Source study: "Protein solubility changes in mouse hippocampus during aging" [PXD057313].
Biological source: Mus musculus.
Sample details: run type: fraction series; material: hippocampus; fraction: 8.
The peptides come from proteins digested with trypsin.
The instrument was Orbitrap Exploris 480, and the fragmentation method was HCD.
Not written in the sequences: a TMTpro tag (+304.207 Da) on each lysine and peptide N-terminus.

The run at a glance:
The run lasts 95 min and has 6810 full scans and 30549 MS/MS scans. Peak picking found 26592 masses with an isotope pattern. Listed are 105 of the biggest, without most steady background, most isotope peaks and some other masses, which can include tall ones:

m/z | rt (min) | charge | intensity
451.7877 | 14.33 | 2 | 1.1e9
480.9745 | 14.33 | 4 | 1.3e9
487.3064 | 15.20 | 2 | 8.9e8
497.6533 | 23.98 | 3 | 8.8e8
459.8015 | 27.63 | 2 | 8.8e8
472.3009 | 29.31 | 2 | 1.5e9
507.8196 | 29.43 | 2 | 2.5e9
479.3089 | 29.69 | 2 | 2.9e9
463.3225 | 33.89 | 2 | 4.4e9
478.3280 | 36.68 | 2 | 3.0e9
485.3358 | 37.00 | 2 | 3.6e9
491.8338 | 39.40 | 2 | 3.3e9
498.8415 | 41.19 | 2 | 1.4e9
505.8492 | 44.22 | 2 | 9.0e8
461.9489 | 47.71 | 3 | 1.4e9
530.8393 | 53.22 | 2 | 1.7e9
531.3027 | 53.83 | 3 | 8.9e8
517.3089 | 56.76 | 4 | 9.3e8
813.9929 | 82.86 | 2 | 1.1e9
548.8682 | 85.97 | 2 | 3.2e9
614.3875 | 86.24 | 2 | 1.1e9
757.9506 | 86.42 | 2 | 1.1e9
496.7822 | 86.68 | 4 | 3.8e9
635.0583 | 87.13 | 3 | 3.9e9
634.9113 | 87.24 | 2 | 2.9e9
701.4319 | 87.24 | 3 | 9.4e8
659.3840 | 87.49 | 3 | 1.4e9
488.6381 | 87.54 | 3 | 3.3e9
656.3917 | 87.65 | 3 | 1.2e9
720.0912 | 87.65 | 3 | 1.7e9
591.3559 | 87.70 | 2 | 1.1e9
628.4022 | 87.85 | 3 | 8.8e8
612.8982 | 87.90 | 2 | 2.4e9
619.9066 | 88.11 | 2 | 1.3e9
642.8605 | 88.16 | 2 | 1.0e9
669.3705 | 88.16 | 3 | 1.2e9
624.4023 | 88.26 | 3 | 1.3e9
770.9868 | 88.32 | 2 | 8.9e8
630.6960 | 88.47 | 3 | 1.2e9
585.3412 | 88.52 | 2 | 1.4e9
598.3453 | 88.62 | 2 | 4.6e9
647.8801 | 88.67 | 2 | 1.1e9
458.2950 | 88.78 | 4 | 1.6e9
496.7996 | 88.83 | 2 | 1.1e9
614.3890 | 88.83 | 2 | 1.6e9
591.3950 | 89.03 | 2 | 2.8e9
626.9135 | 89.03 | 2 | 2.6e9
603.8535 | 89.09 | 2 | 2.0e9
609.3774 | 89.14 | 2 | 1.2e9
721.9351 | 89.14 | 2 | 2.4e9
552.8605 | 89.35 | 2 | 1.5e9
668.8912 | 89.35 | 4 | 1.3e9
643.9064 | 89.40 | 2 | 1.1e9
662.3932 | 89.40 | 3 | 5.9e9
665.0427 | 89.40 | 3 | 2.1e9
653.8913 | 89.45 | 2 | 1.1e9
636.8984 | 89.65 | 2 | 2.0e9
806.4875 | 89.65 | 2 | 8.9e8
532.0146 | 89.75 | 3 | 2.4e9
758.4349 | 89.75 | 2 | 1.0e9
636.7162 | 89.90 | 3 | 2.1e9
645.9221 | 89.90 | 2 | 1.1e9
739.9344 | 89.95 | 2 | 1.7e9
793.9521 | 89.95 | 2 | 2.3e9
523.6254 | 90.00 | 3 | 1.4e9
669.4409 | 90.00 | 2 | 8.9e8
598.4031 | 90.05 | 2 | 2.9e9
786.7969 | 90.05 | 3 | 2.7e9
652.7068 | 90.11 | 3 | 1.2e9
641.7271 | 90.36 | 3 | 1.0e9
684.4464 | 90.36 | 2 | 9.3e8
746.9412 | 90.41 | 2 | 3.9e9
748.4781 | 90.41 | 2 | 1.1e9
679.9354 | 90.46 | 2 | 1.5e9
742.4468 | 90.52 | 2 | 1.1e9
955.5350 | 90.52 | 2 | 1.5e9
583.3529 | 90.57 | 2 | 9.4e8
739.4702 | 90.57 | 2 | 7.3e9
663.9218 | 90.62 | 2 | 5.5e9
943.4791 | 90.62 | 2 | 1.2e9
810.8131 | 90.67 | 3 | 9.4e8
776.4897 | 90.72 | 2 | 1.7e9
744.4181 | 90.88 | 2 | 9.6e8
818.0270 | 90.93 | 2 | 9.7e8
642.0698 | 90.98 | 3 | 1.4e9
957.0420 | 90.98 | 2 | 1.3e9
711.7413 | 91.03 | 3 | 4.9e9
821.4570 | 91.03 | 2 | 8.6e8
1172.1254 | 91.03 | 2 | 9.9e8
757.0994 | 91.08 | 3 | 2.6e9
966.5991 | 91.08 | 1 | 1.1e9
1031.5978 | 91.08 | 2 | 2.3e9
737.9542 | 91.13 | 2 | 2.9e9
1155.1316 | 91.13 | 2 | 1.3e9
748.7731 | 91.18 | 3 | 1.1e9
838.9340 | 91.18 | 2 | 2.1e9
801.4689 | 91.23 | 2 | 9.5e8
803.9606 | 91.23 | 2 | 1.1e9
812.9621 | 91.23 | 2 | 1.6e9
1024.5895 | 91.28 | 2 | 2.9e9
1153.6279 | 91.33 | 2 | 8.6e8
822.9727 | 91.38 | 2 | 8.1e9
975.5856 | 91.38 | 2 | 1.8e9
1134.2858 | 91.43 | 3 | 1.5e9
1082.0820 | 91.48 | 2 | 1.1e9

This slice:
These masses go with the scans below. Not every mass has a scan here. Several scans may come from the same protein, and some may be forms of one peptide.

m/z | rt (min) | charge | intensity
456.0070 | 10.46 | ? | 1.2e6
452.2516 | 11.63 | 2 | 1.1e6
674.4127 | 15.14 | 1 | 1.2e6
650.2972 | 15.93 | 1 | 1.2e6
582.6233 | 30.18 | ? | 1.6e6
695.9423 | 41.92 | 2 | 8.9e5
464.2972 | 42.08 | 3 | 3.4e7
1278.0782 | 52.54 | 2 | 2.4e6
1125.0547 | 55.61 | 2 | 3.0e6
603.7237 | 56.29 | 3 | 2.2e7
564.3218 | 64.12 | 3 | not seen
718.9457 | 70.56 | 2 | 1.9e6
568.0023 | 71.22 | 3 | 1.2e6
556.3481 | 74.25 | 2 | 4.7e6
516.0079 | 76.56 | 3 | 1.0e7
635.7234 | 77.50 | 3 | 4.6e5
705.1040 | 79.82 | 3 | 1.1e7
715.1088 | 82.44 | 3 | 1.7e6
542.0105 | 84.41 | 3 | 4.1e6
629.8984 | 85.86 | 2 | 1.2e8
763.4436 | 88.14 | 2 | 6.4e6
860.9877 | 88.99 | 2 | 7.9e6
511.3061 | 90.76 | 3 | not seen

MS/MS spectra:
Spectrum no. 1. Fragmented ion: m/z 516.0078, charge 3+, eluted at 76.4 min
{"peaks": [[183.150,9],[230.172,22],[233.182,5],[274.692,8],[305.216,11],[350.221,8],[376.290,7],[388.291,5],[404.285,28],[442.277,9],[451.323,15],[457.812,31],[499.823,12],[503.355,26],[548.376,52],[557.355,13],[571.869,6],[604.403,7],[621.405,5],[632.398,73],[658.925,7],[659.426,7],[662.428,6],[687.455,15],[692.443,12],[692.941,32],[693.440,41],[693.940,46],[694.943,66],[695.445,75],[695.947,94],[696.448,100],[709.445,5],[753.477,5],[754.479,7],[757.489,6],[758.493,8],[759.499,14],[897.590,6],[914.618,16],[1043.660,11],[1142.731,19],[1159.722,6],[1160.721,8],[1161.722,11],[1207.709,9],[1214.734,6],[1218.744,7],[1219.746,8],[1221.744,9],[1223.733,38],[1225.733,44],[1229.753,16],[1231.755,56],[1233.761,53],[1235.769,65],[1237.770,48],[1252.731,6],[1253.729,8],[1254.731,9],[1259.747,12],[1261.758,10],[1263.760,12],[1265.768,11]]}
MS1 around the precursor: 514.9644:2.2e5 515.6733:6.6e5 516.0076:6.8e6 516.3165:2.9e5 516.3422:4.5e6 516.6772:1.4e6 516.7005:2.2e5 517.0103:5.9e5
Putative peptide: VVEPIRPK
Match confidence: secure, 98%
Protein: 2-aminoethanethiol dioxygenase (Ado, Q6PDY2)
Assigned peaks:
274.692 → y2++
305.216 → cleaved tag
376.290 → a1
404.285 → b1
451.323 → y1
457.812 → y5++
499.823 → b6++
503.355 → b2
548.376 → y2
571.869 → y7++
604.403 → a3
632.398 → b3
687.455 → y3-NH3
897.590 → y5-NH3
914.618 → y5
1043.660 → y6
1142.731 → y7

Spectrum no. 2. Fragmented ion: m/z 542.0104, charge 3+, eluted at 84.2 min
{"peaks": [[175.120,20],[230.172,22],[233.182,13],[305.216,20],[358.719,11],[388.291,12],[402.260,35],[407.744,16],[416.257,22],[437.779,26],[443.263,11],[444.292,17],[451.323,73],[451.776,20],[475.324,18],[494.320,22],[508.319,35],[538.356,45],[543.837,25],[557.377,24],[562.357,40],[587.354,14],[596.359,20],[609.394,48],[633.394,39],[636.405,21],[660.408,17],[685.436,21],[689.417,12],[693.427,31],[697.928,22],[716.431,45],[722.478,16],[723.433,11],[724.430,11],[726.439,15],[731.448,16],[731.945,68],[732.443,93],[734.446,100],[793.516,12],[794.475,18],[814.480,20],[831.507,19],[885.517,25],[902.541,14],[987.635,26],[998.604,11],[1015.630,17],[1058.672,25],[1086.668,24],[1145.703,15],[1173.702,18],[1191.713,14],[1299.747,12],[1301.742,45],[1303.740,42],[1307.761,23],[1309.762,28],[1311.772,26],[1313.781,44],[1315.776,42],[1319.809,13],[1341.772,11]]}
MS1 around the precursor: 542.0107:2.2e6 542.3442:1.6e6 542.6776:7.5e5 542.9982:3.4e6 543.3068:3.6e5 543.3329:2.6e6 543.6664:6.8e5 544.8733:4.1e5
Putative peptide: RLQEALASK
Match confidence: secure, 99%
Protein: Golgin subfamily A member 3 (Golga3, P55937)
Assigned peaks:
305.216 → cleaved tag
407.744 → b4-NH3++
416.257 → b4++
443.263 → b5-NH3++
451.323 → y1
451.776 → b5++
508.319 → b6++
538.356 → y2
543.837 → b7++
557.377 → b2-NH3
587.354 → b8++
609.394 → y3
685.436 → b3-NH3
722.478 → y4
793.516 → y5
814.480 → b4-NH3
831.507 → b4
885.517 → b5-NH3
902.541 → b5
987.635 → a6
998.604 → b6-NH3
1015.630 → b6
1058.672 → a7
1086.668 → b7
1145.703 → y8-H2O
1173.702 → b8
Looks chimeric with: GLSATVTGGQK (3+), giving b2 475.324, b3 562.357, b4 633.394, y3 636.405, y4 693.427, b5 734.446, y5 794.475

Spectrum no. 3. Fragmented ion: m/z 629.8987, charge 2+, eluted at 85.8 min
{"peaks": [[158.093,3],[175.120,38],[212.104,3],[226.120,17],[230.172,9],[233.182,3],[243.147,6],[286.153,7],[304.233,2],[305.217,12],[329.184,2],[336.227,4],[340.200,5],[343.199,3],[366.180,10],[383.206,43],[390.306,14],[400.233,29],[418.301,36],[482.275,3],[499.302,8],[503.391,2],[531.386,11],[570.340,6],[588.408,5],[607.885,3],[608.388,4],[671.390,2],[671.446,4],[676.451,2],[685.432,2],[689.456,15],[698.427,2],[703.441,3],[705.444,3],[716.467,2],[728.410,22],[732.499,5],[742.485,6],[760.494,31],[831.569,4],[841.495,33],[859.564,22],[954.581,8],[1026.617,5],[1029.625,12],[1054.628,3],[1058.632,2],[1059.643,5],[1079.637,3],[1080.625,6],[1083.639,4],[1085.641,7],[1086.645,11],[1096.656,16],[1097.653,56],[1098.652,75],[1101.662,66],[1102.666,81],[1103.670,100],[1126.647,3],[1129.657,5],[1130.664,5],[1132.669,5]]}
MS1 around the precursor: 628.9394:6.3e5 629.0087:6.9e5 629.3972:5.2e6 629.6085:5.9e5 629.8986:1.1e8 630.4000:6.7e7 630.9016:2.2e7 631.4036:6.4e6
Putative peptide: LIGTAVPQR
Match confidence: secure, 99%
Protein: Microtubule-associated protein RP/EB family member 3 (Mapre3, Q6PER3)
Assigned peaks:
158.093 → y1-NH3
175.120 → y1
286.153 → y2-NH3
305.217 → cleaved tag
329.184 → internal-GTAV
343.199 → internal-IGTA
383.206 → y3-NH3
390.306 → a1
400.233 → y3
418.301 → b1
482.275 → y4-NH3
499.302 → y4
503.391 → a2
531.386 → b2
570.340 → y5
588.408 → b3
671.390 → y6
671.446 → b4-H2O
689.456 → b4
728.410 → y7
732.499 → a5
742.485 → b5-H2O
760.494 → b5
831.569 → a6
841.495 → y8
859.564 → b6

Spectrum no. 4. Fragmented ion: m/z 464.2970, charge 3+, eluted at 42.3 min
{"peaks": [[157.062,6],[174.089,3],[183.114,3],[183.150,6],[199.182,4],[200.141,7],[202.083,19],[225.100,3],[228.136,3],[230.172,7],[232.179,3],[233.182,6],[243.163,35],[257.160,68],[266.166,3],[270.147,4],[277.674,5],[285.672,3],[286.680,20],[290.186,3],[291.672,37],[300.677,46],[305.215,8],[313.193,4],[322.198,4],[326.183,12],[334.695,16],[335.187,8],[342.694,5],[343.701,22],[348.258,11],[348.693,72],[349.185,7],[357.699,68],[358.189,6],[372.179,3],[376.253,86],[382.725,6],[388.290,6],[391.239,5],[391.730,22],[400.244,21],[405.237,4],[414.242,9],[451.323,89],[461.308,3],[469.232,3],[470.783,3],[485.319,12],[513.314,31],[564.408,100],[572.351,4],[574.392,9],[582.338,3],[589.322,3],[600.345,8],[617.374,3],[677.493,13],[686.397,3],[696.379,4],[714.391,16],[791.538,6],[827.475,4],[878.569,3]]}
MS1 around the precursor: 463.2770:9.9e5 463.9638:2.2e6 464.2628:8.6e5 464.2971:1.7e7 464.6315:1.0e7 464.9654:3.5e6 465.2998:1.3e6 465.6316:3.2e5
Putative peptide: AHSNILK
Match confidence: secure, 99%
Protein: MICOS complex subunit Mic60 (Immt, Q8CAQ8)
Assigned peaks:
174.089 → internal-SN-CO
200.141 → internal-NI-CO
202.083 → internal-SN
225.100 → internal-HS
228.136 → internal-NI
257.160 → b2++
291.672 → b3-H2O++
300.677 → b3++
305.215 → cleaved tag
348.258 → a1
348.693 → b4-H2O++
349.185 → b4-NH3++
357.699 → b4++
376.253 → b1
405.237 → b5-H2O++
414.242 → b5++
451.323 → y1
470.783 → b6++
485.319 → a2
513.314 → b2
564.408 → y2
572.351 → a3
582.338 → b3-H2O
600.345 → b3
677.493 → y3
686.397 → a4
696.379 → b4-H2O
714.391 → b4
791.538 → y4
827.475 → b5
878.569 → y5

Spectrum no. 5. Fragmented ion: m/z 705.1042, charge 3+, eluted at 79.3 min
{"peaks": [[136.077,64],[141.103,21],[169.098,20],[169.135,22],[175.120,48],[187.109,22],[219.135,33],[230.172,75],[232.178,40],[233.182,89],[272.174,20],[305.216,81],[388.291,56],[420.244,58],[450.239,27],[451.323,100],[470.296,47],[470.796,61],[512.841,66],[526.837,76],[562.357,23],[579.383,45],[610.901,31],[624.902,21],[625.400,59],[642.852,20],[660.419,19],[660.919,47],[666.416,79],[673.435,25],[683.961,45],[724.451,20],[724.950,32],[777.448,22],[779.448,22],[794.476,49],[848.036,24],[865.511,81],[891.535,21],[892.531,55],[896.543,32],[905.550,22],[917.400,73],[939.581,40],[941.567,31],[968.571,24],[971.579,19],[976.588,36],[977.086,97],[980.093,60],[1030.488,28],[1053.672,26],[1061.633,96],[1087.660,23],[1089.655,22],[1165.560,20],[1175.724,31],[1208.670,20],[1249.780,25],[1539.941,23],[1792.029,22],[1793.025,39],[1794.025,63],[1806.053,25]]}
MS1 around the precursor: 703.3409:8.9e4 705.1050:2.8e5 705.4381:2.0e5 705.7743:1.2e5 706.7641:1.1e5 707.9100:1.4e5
Putative peptide: DSKLPVAQSQK
Match confidence: secure, 99%
Protein: MICOS complex subunit Mic60 (Immt, Q8CAQ8)
Assigned peaks:
305.216 → cleaved tag
420.244 → b1
451.323 → y1
470.296 → b3++
526.837 → b4++
562.357 → y2-NH3
579.383 → y2
624.902 → b6++
660.419 → b7++
666.416 → y3
724.451 → b8++
724.950 → b8++ iso1
777.448 → y4-NH3
794.476 → y4
865.511 → y5
939.581 → b3
1061.633 → y7

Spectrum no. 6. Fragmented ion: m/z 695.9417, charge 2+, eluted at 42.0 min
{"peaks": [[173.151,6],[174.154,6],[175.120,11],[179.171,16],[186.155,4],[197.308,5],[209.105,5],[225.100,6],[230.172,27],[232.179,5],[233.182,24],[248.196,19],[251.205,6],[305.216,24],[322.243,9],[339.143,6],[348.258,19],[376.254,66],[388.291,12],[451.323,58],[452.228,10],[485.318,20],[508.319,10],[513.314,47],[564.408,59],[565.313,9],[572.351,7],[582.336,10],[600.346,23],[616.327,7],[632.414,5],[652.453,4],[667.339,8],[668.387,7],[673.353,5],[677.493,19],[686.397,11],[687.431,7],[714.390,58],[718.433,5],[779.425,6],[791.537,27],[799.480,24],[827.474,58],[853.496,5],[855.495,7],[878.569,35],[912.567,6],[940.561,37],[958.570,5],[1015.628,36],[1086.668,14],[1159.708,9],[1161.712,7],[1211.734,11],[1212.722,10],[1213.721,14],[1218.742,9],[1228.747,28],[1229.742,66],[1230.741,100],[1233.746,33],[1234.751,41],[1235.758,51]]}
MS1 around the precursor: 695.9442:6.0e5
The same neutral mass as scan 4, at another charge and at about the same time. Shared peaks include scan 4's b3, b4, b5, y1, y2, y3, y4 and y5.
Putative peptide: AHSNILK
Match confidence: secure, 99%
Protein: MICOS complex subunit Mic60 (Immt, Q8CAQ8)
Assigned peaks:
225.100 → internal-HS
305.216 → cleaved tag
339.143 → internal-HSN
348.258 → a1
376.254 → b1
451.323 → y1
452.228 → internal-HSNI
485.318 → a2
508.319 → y6++
513.314 → b2
564.408 → y2
572.351 → a3
582.336 → b3-H2O
600.346 → b3
677.493 → y3
686.397 → a4
687.431 → prec-NH3++
714.390 → b4
791.537 → y4
799.480 → a5
827.474 → b5
878.569 → y5
912.567 → a6
940.561 → b6
1015.628 → y6

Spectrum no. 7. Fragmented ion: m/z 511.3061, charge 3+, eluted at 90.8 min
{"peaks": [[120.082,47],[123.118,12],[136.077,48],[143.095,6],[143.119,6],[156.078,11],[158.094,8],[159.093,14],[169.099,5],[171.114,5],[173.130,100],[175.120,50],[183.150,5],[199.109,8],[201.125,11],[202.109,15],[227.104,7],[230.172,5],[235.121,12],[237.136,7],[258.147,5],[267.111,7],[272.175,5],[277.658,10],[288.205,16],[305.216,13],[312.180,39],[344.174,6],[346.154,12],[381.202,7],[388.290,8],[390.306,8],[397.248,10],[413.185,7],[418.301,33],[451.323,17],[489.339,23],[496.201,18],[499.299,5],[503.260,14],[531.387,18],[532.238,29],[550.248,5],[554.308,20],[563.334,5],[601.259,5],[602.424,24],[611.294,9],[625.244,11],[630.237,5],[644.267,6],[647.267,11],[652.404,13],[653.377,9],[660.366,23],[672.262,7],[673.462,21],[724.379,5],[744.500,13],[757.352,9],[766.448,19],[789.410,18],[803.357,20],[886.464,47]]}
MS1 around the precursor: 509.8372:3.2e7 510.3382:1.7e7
Putative peptide: IAYNLVHELR
Match confidence: secure, 99%
Protein: Trafficking protein particle complex subunit 11 (Trappc11, B2RXC1)
Assigned peaks:
136.077 → Y immonium
158.094 → y1-NH3
175.120 → y1
277.658 → y4++
288.205 → y2
305.216 → cleaved tag
390.306 → a1
418.301 → b1
489.339 → b2
554.308 → y4
652.404 → b3
653.377 → y5
766.448 → b4

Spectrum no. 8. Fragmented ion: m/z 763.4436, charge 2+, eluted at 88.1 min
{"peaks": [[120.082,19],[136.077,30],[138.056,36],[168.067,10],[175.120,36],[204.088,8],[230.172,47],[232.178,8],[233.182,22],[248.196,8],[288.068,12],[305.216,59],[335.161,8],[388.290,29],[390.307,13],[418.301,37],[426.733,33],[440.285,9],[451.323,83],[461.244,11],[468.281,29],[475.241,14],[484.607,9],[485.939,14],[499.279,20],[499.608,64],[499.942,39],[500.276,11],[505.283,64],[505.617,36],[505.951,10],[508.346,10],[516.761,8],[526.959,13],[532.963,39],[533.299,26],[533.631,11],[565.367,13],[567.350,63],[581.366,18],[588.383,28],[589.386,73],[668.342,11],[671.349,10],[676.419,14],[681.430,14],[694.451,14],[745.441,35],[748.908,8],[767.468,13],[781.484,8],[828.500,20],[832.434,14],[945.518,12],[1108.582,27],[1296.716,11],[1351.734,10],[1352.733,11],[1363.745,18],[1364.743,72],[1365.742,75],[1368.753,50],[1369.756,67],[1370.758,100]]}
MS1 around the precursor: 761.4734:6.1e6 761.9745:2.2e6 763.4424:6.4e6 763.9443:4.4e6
Putative peptide: LYLSQNQISR
Match confidence: probable, 90%
Protein: Amphoterin-induced protein 1 (Amigo1, Q80ZD8)
Assigned peaks:
136.077 → Y immonium
175.120 → y1
305.216 → cleaved tag
390.307 → a1
418.301 → b1
581.366 → b2
694.451 → b3
781.484 → b4
832.434 → y7
945.518 → y8
1108.582 → y9

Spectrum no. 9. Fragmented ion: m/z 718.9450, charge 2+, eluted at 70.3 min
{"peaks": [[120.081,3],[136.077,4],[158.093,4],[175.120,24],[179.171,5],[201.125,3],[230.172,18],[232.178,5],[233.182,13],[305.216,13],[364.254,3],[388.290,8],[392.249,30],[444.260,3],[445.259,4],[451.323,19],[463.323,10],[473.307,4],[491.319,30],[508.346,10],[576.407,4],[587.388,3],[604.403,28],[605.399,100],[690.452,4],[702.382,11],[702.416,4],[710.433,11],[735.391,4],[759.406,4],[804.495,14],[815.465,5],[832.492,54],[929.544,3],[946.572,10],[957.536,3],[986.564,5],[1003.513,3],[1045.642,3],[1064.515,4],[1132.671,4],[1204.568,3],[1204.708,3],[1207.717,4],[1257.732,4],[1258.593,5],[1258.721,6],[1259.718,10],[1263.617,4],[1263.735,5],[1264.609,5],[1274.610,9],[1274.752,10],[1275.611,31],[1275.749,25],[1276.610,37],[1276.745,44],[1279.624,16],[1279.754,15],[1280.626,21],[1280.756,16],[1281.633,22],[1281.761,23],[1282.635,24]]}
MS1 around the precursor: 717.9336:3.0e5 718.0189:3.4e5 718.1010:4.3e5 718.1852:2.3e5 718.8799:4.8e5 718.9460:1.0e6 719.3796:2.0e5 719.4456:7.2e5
Putative peptide: SVLNNPGK
Match confidence: secure, 99%
Protein: Voltage-dependent L-type calcium channel subunit beta-3 (Cacnb3, P54285)
Assigned peaks:
305.216 → cleaved tag
364.254 → a1
392.249 → b1
451.323 → y1
463.323 → a2
473.307 → b2-H2O
491.319 → b2
508.346 → y2
576.407 → a3
587.388 → y3-H2O
604.403 → b3
605.399 → y3
702.416 → y4-NH3
710.433 → prec-NH3++
804.495 → a5
815.465 → b5-NH3
832.492 → b5
929.544 → b6
946.572 → y6
986.564 → b7
1045.642 → y7

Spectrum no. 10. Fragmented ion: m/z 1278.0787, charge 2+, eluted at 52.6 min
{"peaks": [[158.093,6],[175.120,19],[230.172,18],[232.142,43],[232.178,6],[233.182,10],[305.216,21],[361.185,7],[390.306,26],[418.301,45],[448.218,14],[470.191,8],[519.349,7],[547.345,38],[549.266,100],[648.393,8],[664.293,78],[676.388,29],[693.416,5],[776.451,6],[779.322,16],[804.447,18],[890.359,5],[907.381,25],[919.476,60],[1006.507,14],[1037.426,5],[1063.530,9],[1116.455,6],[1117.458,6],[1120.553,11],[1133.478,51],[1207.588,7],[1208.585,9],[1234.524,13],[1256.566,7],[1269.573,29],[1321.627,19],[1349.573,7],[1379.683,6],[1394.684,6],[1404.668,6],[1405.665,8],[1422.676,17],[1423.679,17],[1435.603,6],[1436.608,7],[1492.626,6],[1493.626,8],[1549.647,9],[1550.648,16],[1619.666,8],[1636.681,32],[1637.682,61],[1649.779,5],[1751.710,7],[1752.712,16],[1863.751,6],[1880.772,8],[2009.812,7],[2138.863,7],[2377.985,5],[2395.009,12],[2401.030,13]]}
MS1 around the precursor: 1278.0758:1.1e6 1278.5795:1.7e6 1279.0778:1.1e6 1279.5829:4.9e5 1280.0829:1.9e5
Putative peptide: LEEQDSGGSNTPEQDDTSEGR
Match confidence: secure, 99%
Protein: Microtubule-associated serine/threonine-protein kinase 1 (Mast1, Q9R1L5)
Assigned peaks:
158.093 → y1-NH3
175.120 → y1
232.142 → y2
305.216 → cleaved tag
361.185 → y3
390.306 → a1
418.301 → b1
448.218 → y4
470.191 → internal-PEQD
519.349 → a2
547.345 → b2
549.266 → y5
648.393 → a3
664.293 → y6
676.388 → b3
776.451 → a4
779.322 → y7
804.447 → b4
890.359 → y8-NH3
907.381 → y8
919.476 → b5
1006.507 → b6
1063.530 → b7
1116.455 → y10-NH3
1117.458 → y10-NH3 iso1
1120.553 → b8
1133.478 → y10
1207.588 → b9
1208.585 → b9 iso1
1234.524 → y11
1269.573 → prec-NH3++
1321.627 → b10
1394.684 → a11
1404.668 → b11-H2O
1405.665 → b11-H2O iso1
1422.676 → b11
1423.679 → b11 iso1
1435.603 → y13
1436.608 → y13 iso1
1492.626 → y14
1493.626 → y14 iso1
1549.647 → y15
1550.648 → y15 iso1
1619.666 → y16-NH3
1636.681 → y16
1637.682 → y16 iso1
1751.710 → y17

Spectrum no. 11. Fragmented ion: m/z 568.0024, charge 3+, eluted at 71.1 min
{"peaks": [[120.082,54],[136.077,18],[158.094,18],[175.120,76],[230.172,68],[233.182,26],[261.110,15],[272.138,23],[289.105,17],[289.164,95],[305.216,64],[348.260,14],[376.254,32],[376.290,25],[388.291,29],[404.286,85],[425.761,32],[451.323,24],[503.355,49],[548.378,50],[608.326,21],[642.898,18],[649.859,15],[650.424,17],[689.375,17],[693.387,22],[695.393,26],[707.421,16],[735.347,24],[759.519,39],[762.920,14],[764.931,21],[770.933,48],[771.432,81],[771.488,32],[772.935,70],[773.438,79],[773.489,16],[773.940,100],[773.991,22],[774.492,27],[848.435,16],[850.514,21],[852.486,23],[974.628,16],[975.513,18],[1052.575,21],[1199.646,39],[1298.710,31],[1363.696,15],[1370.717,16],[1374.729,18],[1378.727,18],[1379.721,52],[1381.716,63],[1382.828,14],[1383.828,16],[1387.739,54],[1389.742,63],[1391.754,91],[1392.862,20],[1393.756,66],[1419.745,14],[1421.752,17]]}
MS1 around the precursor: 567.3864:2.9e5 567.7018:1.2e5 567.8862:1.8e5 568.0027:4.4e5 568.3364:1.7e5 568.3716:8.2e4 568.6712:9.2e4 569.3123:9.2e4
Putative peptide: VVFSDKENR
Match confidence: secure, 99%
Protein: 1-aminocyclopropane-1-carboxylate synthase-like protein 1 (Accs, A2AIG8)
Assigned peaks:
120.082 → F immonium
158.094 → y1-NH3
175.120 → y1
272.138 → y2-NH3
289.164 → y2
305.216 → cleaved tag
376.290 → a1
404.286 → b1
425.761 → y4++
503.355 → b2
642.898 → b6++
649.859 → y8++
650.424 → b3
707.421 → b7++
850.514 → y4
852.486 → b5
1052.575 → y6
1199.646 → y7
1298.710 → y8

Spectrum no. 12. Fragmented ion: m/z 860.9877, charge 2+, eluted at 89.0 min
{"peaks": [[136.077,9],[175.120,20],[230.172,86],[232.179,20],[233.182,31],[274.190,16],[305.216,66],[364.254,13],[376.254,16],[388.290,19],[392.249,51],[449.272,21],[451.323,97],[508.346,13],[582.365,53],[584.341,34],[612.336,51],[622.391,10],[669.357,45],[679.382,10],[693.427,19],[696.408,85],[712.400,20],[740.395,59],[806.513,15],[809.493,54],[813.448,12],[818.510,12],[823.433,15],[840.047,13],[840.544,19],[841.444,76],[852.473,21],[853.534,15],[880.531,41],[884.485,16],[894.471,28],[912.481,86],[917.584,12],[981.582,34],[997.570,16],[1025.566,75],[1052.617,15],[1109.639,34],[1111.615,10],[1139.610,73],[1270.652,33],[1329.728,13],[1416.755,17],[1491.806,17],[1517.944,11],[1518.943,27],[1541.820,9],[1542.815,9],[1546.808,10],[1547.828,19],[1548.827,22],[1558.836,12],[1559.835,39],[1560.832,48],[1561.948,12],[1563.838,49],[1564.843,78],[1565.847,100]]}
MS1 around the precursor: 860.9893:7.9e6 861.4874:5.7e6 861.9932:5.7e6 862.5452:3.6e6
Putative peptide: SGYGATALNMK
Match confidence: secure, 99%
Protein: NAD(P)H oxidoreductase RTN4IP1, mitochondrial (Rtn4ip1, Q924D0)
Assigned peaks:
136.077 → Y immonium
305.216 → cleaved tag
364.254 → a1
392.249 → b1
449.272 → b2
451.323 → y1
582.365 → y2
584.341 → a3
612.336 → b3
669.357 → b4
679.382 → y3-NH3
696.408 → y3
712.400 → a5
740.395 → b5
809.493 → y4
813.448 → a6
823.433 → b6-H2O
841.444 → b6
852.473 → prec-NH3++
880.531 → y5
884.485 → a7
894.471 → b7-H2O
912.481 → b7
981.582 → y6
997.570 → a8
1025.566 → b8
1052.617 → y7
1109.639 → y8
1111.615 → a9
1139.610 → b9
1270.652 → b10
1329.728 → y10

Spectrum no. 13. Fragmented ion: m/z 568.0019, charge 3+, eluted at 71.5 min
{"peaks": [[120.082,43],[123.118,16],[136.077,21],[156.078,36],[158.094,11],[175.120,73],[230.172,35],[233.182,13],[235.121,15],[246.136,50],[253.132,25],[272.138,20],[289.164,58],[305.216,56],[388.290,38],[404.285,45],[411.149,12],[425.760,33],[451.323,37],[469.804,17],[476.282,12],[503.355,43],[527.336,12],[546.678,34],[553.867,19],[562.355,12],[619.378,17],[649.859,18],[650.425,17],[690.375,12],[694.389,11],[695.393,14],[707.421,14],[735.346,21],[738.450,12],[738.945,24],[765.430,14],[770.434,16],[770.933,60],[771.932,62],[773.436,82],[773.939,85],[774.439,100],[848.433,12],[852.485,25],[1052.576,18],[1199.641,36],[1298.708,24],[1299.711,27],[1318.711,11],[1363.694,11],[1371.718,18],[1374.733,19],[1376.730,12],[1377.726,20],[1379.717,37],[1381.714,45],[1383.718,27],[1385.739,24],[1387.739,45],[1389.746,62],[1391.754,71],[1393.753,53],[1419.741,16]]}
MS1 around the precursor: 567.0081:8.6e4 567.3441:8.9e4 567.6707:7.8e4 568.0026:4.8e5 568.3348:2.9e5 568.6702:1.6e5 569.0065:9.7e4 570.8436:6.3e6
Same precursor as scan 11 and at about the same time. Shared peaks include scan 11's b7++, y1, y2, y4++, y6, y7, y8 and y8++.
Putative peptide: VVFSDKENR
Match confidence: secure, 99%
Protein: 1-aminocyclopropane-1-carboxylate synthase-like protein 1 (Accs, A2AIG8)
Assigned peaks:
120.082 → F immonium
158.094 → y1-NH3
175.120 → y1
272.138 → y2-NH3
289.164 → y2
305.216 → cleaved tag
404.285 → b1
425.760 → y4++
503.355 → b2
649.859 → y8++
650.425 → b3
707.421 → b7++
852.485 → b5
1052.576 → y6
1199.641 → y7
1298.708 → y8
1299.711 → y8 iso1

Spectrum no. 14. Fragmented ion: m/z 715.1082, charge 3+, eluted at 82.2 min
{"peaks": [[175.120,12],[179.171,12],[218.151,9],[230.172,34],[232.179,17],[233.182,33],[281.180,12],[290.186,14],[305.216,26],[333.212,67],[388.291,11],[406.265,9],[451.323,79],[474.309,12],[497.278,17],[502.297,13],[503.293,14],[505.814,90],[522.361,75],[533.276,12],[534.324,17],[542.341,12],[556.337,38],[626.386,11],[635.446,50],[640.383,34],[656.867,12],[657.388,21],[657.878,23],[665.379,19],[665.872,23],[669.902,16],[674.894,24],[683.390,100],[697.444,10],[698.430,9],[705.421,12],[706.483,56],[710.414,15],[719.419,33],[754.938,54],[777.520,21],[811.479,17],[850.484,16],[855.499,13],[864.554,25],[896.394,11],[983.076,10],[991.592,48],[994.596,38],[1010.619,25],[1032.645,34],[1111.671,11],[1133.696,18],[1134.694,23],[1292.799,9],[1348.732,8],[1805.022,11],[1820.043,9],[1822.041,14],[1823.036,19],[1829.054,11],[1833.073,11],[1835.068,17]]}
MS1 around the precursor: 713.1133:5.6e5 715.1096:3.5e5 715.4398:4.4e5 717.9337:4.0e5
Putative peptide: TKGDTPASAALAK
Match confidence: secure, 99%
Protein: a variant or close relative of MICOS complex subunit Mic60 (Immt, Q8CAQ8)
Assigned peaks:
305.216 → cleaved tag
406.265 → b1
451.323 → y1
505.814 → b4++
522.361 → y2
556.337 → b5++
635.446 → y3
640.383 → b7++
674.894 → b8-H2O++
706.483 → y4
710.414 → b9-H2O++
719.419 → b9++
754.938 → b10++
777.520 → y5
811.479 → b11++
864.554 → y6
1010.619 → b4
1032.645 → y8
1111.671 → b5
1133.696 → y9
1134.694 → y9 iso1

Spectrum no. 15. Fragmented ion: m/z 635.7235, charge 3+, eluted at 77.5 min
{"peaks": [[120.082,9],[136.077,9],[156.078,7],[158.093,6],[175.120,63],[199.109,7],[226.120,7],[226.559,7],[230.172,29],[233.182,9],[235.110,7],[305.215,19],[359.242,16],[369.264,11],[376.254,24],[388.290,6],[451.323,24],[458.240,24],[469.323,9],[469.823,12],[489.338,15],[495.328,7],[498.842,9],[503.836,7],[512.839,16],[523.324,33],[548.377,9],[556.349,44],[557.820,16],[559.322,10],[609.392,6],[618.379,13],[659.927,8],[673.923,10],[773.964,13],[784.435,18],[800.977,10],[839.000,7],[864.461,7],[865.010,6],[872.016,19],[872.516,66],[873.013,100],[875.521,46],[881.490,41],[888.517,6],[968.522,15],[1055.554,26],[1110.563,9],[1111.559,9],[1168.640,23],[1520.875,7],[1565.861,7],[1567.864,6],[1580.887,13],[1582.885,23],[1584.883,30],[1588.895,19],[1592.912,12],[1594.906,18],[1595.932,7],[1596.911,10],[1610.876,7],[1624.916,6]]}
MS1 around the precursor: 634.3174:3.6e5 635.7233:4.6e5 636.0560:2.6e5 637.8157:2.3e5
Putative peptide: KLSSPPQAEAIR
Match confidence: secure, 99%
Protein: N-lysine methyltransferase SMYD2 (Smyd2, Q8R5A0)
Assigned peaks:
158.093 → y1-NH3
175.120 → y1
305.215 → cleaved tag
359.242 → y3
369.264 → b1++
469.323 → b3++
503.836 → b4-H2O++
512.839 → b4++
559.322 → y5
673.923 → b7++
773.964 → b9++
784.435 → y7
864.461 → y8-NH3
881.490 → y8
968.522 → y9
1055.554 → y10
1168.640 → y11

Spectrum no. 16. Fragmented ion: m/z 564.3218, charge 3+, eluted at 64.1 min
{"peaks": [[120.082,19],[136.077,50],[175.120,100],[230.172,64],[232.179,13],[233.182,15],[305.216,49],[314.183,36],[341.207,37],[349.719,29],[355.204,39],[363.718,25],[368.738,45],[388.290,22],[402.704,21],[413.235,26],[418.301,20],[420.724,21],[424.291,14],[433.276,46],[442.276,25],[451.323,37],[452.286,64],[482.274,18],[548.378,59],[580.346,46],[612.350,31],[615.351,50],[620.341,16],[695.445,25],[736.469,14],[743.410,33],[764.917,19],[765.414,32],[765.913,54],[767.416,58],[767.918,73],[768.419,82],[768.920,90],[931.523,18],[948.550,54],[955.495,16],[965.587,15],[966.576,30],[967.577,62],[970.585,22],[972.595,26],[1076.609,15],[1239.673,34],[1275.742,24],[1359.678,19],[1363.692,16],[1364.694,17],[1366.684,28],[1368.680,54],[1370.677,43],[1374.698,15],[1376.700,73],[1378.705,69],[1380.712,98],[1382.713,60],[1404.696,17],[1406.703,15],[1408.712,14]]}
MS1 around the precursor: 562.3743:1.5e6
Putative peptide: FYQPDKER
Match confidence: secure, 98%
Protein: Platelet-activating factor acetylhydrolase (Pla2g7, Q60963)
Assigned peaks:
120.082 → F immonium
136.077 → Y immonium
175.120 → y1
305.216 → cleaved tag
368.738 → y3++
424.291 → a1
452.286 → b1
615.351 → b2
620.341 → y7++
736.469 → y3
743.410 → b3
931.523 → y5-NH3
948.550 → y5
955.495 → b5
1076.609 → y6
1239.673 → y7

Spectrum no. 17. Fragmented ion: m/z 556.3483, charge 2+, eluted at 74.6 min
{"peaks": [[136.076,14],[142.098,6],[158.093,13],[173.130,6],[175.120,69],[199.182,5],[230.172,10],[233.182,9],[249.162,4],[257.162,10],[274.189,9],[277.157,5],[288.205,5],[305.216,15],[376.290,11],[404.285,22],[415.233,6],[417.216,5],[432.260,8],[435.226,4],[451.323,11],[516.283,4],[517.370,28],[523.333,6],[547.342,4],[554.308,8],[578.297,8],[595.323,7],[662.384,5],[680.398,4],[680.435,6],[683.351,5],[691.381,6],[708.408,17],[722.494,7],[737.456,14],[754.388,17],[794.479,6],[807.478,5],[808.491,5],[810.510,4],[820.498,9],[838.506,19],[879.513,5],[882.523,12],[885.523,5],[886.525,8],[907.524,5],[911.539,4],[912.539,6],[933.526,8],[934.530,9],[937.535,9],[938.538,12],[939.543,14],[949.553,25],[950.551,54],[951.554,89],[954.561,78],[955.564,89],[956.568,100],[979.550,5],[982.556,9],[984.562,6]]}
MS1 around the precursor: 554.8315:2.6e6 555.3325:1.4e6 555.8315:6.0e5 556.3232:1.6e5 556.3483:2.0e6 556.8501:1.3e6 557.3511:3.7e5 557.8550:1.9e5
Putative peptide: VLYGTVR
Match confidence: secure, 99%
Protein: 2-aminoethanethiol dioxygenase (Ado, Q6PDY2)
Assigned peaks:
136.076 → Y immonium
158.093 → y1-NH3
175.120 → y1
257.162 → y2-NH3
274.189 → y2
305.216 → cleaved tag
376.290 → a1
404.285 → b1
415.233 → y4-NH3
432.260 → y4
435.226 → internal-LYGT
517.370 → b2
547.342 → prec-H2O++
578.297 → y5-NH3
595.323 → y5
680.435 → b3
691.381 → y6-NH3
708.408 → y6
737.456 → b4
810.510 → a5
820.498 → b5-H2O
838.506 → b5

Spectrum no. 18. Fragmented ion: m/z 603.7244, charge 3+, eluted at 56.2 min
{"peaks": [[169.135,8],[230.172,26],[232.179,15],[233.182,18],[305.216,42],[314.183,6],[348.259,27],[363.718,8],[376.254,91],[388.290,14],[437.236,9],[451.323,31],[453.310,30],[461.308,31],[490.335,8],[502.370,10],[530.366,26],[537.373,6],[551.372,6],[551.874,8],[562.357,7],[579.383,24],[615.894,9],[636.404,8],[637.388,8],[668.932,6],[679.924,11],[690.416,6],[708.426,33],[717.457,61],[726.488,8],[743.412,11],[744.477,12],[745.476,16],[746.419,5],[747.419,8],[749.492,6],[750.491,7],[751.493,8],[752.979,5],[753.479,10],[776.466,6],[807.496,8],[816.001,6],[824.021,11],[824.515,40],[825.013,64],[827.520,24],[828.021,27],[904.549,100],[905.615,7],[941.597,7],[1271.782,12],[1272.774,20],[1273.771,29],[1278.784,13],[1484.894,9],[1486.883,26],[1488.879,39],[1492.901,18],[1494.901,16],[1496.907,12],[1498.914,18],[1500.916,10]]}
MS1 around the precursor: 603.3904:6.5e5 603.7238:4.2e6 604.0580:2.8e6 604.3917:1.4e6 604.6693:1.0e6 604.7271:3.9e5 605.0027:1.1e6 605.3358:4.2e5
Putative peptide: APKPVEQK
Match confidence: secure, 99%
Protein: GRB2-associated and regulator of MAPK protein (Garem1, Q3UFT3)
Assigned peaks:
305.216 → cleaved tag
348.259 → a1
376.254 → b1
451.323 → y1
453.310 → b3++
551.372 → b5++
551.874 → b5++ iso1
562.357 → y2-NH3
579.383 → y2
615.894 → b6++
668.932 → y6++
679.924 → b7++
690.416 → y3-H2O
708.426 → y3
717.457 → y7++
726.488 → internal-PKPV
807.496 → y4
904.549 → y5
905.615 → b3

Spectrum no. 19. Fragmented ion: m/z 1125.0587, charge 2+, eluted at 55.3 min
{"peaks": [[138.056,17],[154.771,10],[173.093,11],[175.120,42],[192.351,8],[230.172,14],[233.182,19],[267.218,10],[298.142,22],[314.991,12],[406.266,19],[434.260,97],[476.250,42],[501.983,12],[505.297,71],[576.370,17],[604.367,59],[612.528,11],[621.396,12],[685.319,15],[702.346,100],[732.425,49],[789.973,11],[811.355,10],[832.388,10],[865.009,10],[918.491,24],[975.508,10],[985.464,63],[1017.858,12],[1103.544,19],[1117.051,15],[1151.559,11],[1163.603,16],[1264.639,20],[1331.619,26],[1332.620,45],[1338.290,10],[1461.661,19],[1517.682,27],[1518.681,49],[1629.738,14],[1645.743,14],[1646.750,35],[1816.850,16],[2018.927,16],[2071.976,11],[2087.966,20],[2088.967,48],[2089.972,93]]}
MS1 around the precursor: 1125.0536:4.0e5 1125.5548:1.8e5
Putative peptide: EAVQGEGTSTPGEPEATER
Match confidence: secure, 99%
Protein: Microtubule-associated serine/threonine-protein kinase 1 (Mast1, Q9R1L5)
Assigned peaks:
173.093 → internal-AT
175.120 → y1
298.142 → internal-PEA
406.266 → a1
434.260 → b1
476.250 → y4
505.297 → b2
576.370 → a3
604.367 → b3
685.319 → y6-NH3
702.346 → y6
732.425 → b4
918.491 → b6
975.508 → b7
985.464 → y9
1163.603 → b9
1264.639 → b10
1331.619 → y13
1517.682 → y15
1645.743 → y16

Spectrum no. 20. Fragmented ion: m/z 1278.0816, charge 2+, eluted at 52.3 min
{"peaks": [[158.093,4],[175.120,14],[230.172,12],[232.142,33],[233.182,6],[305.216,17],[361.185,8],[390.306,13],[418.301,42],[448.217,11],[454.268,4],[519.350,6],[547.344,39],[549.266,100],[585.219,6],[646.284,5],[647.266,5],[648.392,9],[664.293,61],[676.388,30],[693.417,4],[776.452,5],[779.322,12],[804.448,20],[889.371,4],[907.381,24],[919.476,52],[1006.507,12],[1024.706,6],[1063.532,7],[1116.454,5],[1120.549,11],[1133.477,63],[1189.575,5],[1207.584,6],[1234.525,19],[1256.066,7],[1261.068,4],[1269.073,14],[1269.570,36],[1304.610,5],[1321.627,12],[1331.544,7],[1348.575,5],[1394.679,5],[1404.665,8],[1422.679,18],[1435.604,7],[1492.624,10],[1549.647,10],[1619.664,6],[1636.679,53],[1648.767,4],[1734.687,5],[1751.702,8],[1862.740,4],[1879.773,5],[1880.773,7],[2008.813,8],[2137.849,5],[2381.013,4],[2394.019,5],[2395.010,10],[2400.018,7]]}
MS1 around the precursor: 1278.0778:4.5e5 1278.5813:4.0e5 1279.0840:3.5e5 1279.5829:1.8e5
Same precursor as scan 10 and at about the same time. The peaks in common include scan 10's y8, y10, y11, y13, y14, y15, y16 and y17.
Putative peptide: LEEQDSGGSNTPEQDDTSEGR
Match confidence: secure, 99%
Protein: Microtubule-associated serine/threonine-protein kinase 1 (Mast1, Q9R1L5)
Assigned peaks:
158.093 → y1-NH3
175.120 → y1
232.142 → y2
305.216 → cleaved tag
361.185 → y3
390.306 → a1
418.301 → b1
448.217 → y4
519.350 → a2
547.344 → b2
549.266 → y5
585.219 → internal-PEQDD
646.284 → y6-H2O
647.266 → y6-NH3
648.392 → a3
664.293 → y6
676.388 → b3
776.452 → a4
779.322 → y7
804.448 → b4
889.371 → y8-H2O
907.381 → y8
919.476 → b5
1006.507 → b6
1063.532 → b7
1116.454 → y10-NH3
1120.549 → b8
1133.477 → y10
1189.575 → b9-H2O
1207.584 → b9
1234.525 → y11
1269.073 → prec-H2O++
1269.570 → prec-NH3++
1304.610 → b10-NH3
1321.627 → b10
1331.544 → y12-NH3
1348.575 → y12
1394.679 → a11
1404.665 → b11-H2O
1422.679 → b11
1435.604 → y13
1492.624 → y14
1549.647 → y15
1619.664 → y16-NH3
1636.679 → y16
1648.767 → b13
1734.687 → y17-NH3
1751.702 → y17
1862.740 → y18-NH3
1879.773 → y18
1880.773 → y18 iso1
2008.813 → y19
2137.849 → y20

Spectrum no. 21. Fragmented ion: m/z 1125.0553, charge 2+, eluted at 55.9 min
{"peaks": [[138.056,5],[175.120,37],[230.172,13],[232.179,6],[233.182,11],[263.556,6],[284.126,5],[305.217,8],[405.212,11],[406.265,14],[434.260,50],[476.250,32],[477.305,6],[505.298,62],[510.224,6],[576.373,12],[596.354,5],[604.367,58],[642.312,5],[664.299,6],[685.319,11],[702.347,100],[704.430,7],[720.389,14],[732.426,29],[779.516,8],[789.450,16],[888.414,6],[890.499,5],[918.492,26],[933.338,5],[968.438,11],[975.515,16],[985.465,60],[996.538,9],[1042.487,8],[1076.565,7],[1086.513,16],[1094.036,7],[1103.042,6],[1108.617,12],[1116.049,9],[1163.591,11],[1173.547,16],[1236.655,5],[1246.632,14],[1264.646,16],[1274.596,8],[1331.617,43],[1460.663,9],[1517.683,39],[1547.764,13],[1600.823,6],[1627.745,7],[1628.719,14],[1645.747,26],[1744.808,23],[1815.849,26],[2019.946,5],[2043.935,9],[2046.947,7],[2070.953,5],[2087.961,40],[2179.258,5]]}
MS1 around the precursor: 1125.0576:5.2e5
The same precursor as scan 19. Recurring here: that scan's b10, y1, y4, y6, y9, y13, y15 and y16.
Putative peptide: EAVQGEGTSTPGEPEATER
Match confidence: secure, 99%
Protein: Microtubule-associated serine/threonine-protein kinase 1 (Mast1, Q9R1L5)
Assigned peaks:
175.120 → y1
284.126 → internal-PGE
305.217 → cleaved tag
405.212 → y3
406.265 → a1
434.260 → b1
476.250 → y4
477.305 → a2
505.298 → b2
510.224 → internal-PGEPE
576.373 → a3
604.367 → b3
685.319 → y6-NH3
702.347 → y6
704.430 → a4
732.426 → b4
789.450 → b5
888.414 → y8
890.499 → a6
918.492 → b6
968.438 → y9-NH3
975.515 → b7
985.465 → y9
1076.565 → b8
1086.513 → y10
1116.049 → prec-H2O++
1163.591 → b9
1173.547 → y11
1236.655 → a10
1246.632 → b10-H2O
1264.646 → b10
1274.596 → y12
1331.617 → y13
1460.663 → y14
1517.683 → y15
1547.764 → b13
1627.745 → y16-H2O
1628.719 → y16-NH3
1645.747 → y16
1744.808 → y17
1815.849 → y18

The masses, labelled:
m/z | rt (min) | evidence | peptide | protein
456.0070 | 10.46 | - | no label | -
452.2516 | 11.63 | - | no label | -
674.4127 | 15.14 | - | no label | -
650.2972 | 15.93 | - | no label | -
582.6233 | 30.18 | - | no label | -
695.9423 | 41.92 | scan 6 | AHSNILK | Immt
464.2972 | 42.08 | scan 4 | AHSNILK | Immt
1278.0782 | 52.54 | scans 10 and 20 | LEEQDSGGSNTPEQDDTSEGR | Mast1
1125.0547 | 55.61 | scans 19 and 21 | EAVQGEGTSTPGEPEATER | Mast1
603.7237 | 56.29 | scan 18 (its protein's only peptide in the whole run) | APKPVEQK | Garem1 (rests on one peptide)
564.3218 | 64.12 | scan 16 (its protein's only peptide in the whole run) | FYQPDKER | Pla2g7 (rests on one peptide)
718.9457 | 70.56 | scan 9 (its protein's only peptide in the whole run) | SVLNNPGK | Cacnb3 (rests on one peptide)
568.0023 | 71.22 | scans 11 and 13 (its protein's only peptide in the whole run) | VVFSDKENR | Accs (rests on one peptide)
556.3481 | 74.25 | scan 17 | VLYGTVR | Ado
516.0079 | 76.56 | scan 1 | VVEPIRPK | Ado
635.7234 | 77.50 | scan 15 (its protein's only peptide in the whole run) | KLSSPPQAEAIR | Smyd2 (rests on one peptide)
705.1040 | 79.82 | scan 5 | DSKLPVAQSQK | Immt
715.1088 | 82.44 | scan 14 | TKGDTPASAALAK | a variant or close relative of Immt
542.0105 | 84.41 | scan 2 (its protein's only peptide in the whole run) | RLQEALASK | Golga3 (rests on one peptide)
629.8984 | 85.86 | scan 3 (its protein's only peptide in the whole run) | LIGTAVPQR | Mapre3 (rests on one peptide)
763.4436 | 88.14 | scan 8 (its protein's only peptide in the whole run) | LYLSQNQISR | Amigo1 (rests on one peptide)
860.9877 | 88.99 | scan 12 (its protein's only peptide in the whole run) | SGYGATALNMK | Rtn4ip1 (rests on one peptide)
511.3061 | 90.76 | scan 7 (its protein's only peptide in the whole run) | IAYNLVHELR | Trappc11 (rests on one peptide)

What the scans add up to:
- Scans 1 and 17: 2 peptides of 2-aminoethanethiol dioxygenase (Ado, Q6PDY2). These scans cover residues 111-117 and 211-218 of its 256 residues.
- Scans 4, 5, 6 and 14: 3 peptides of MICOS complex subunit Mic60 (Immt, Q8CAQ8) or of its close relatives.
- Scans 10, 19, 20 and 21: 2 peptides of Microtubule-associated serine/threonine-protein kinase 1 (Mast1, Q9R1L5). These scans cover residues 341-361 and 842-860 of its 1570 residues.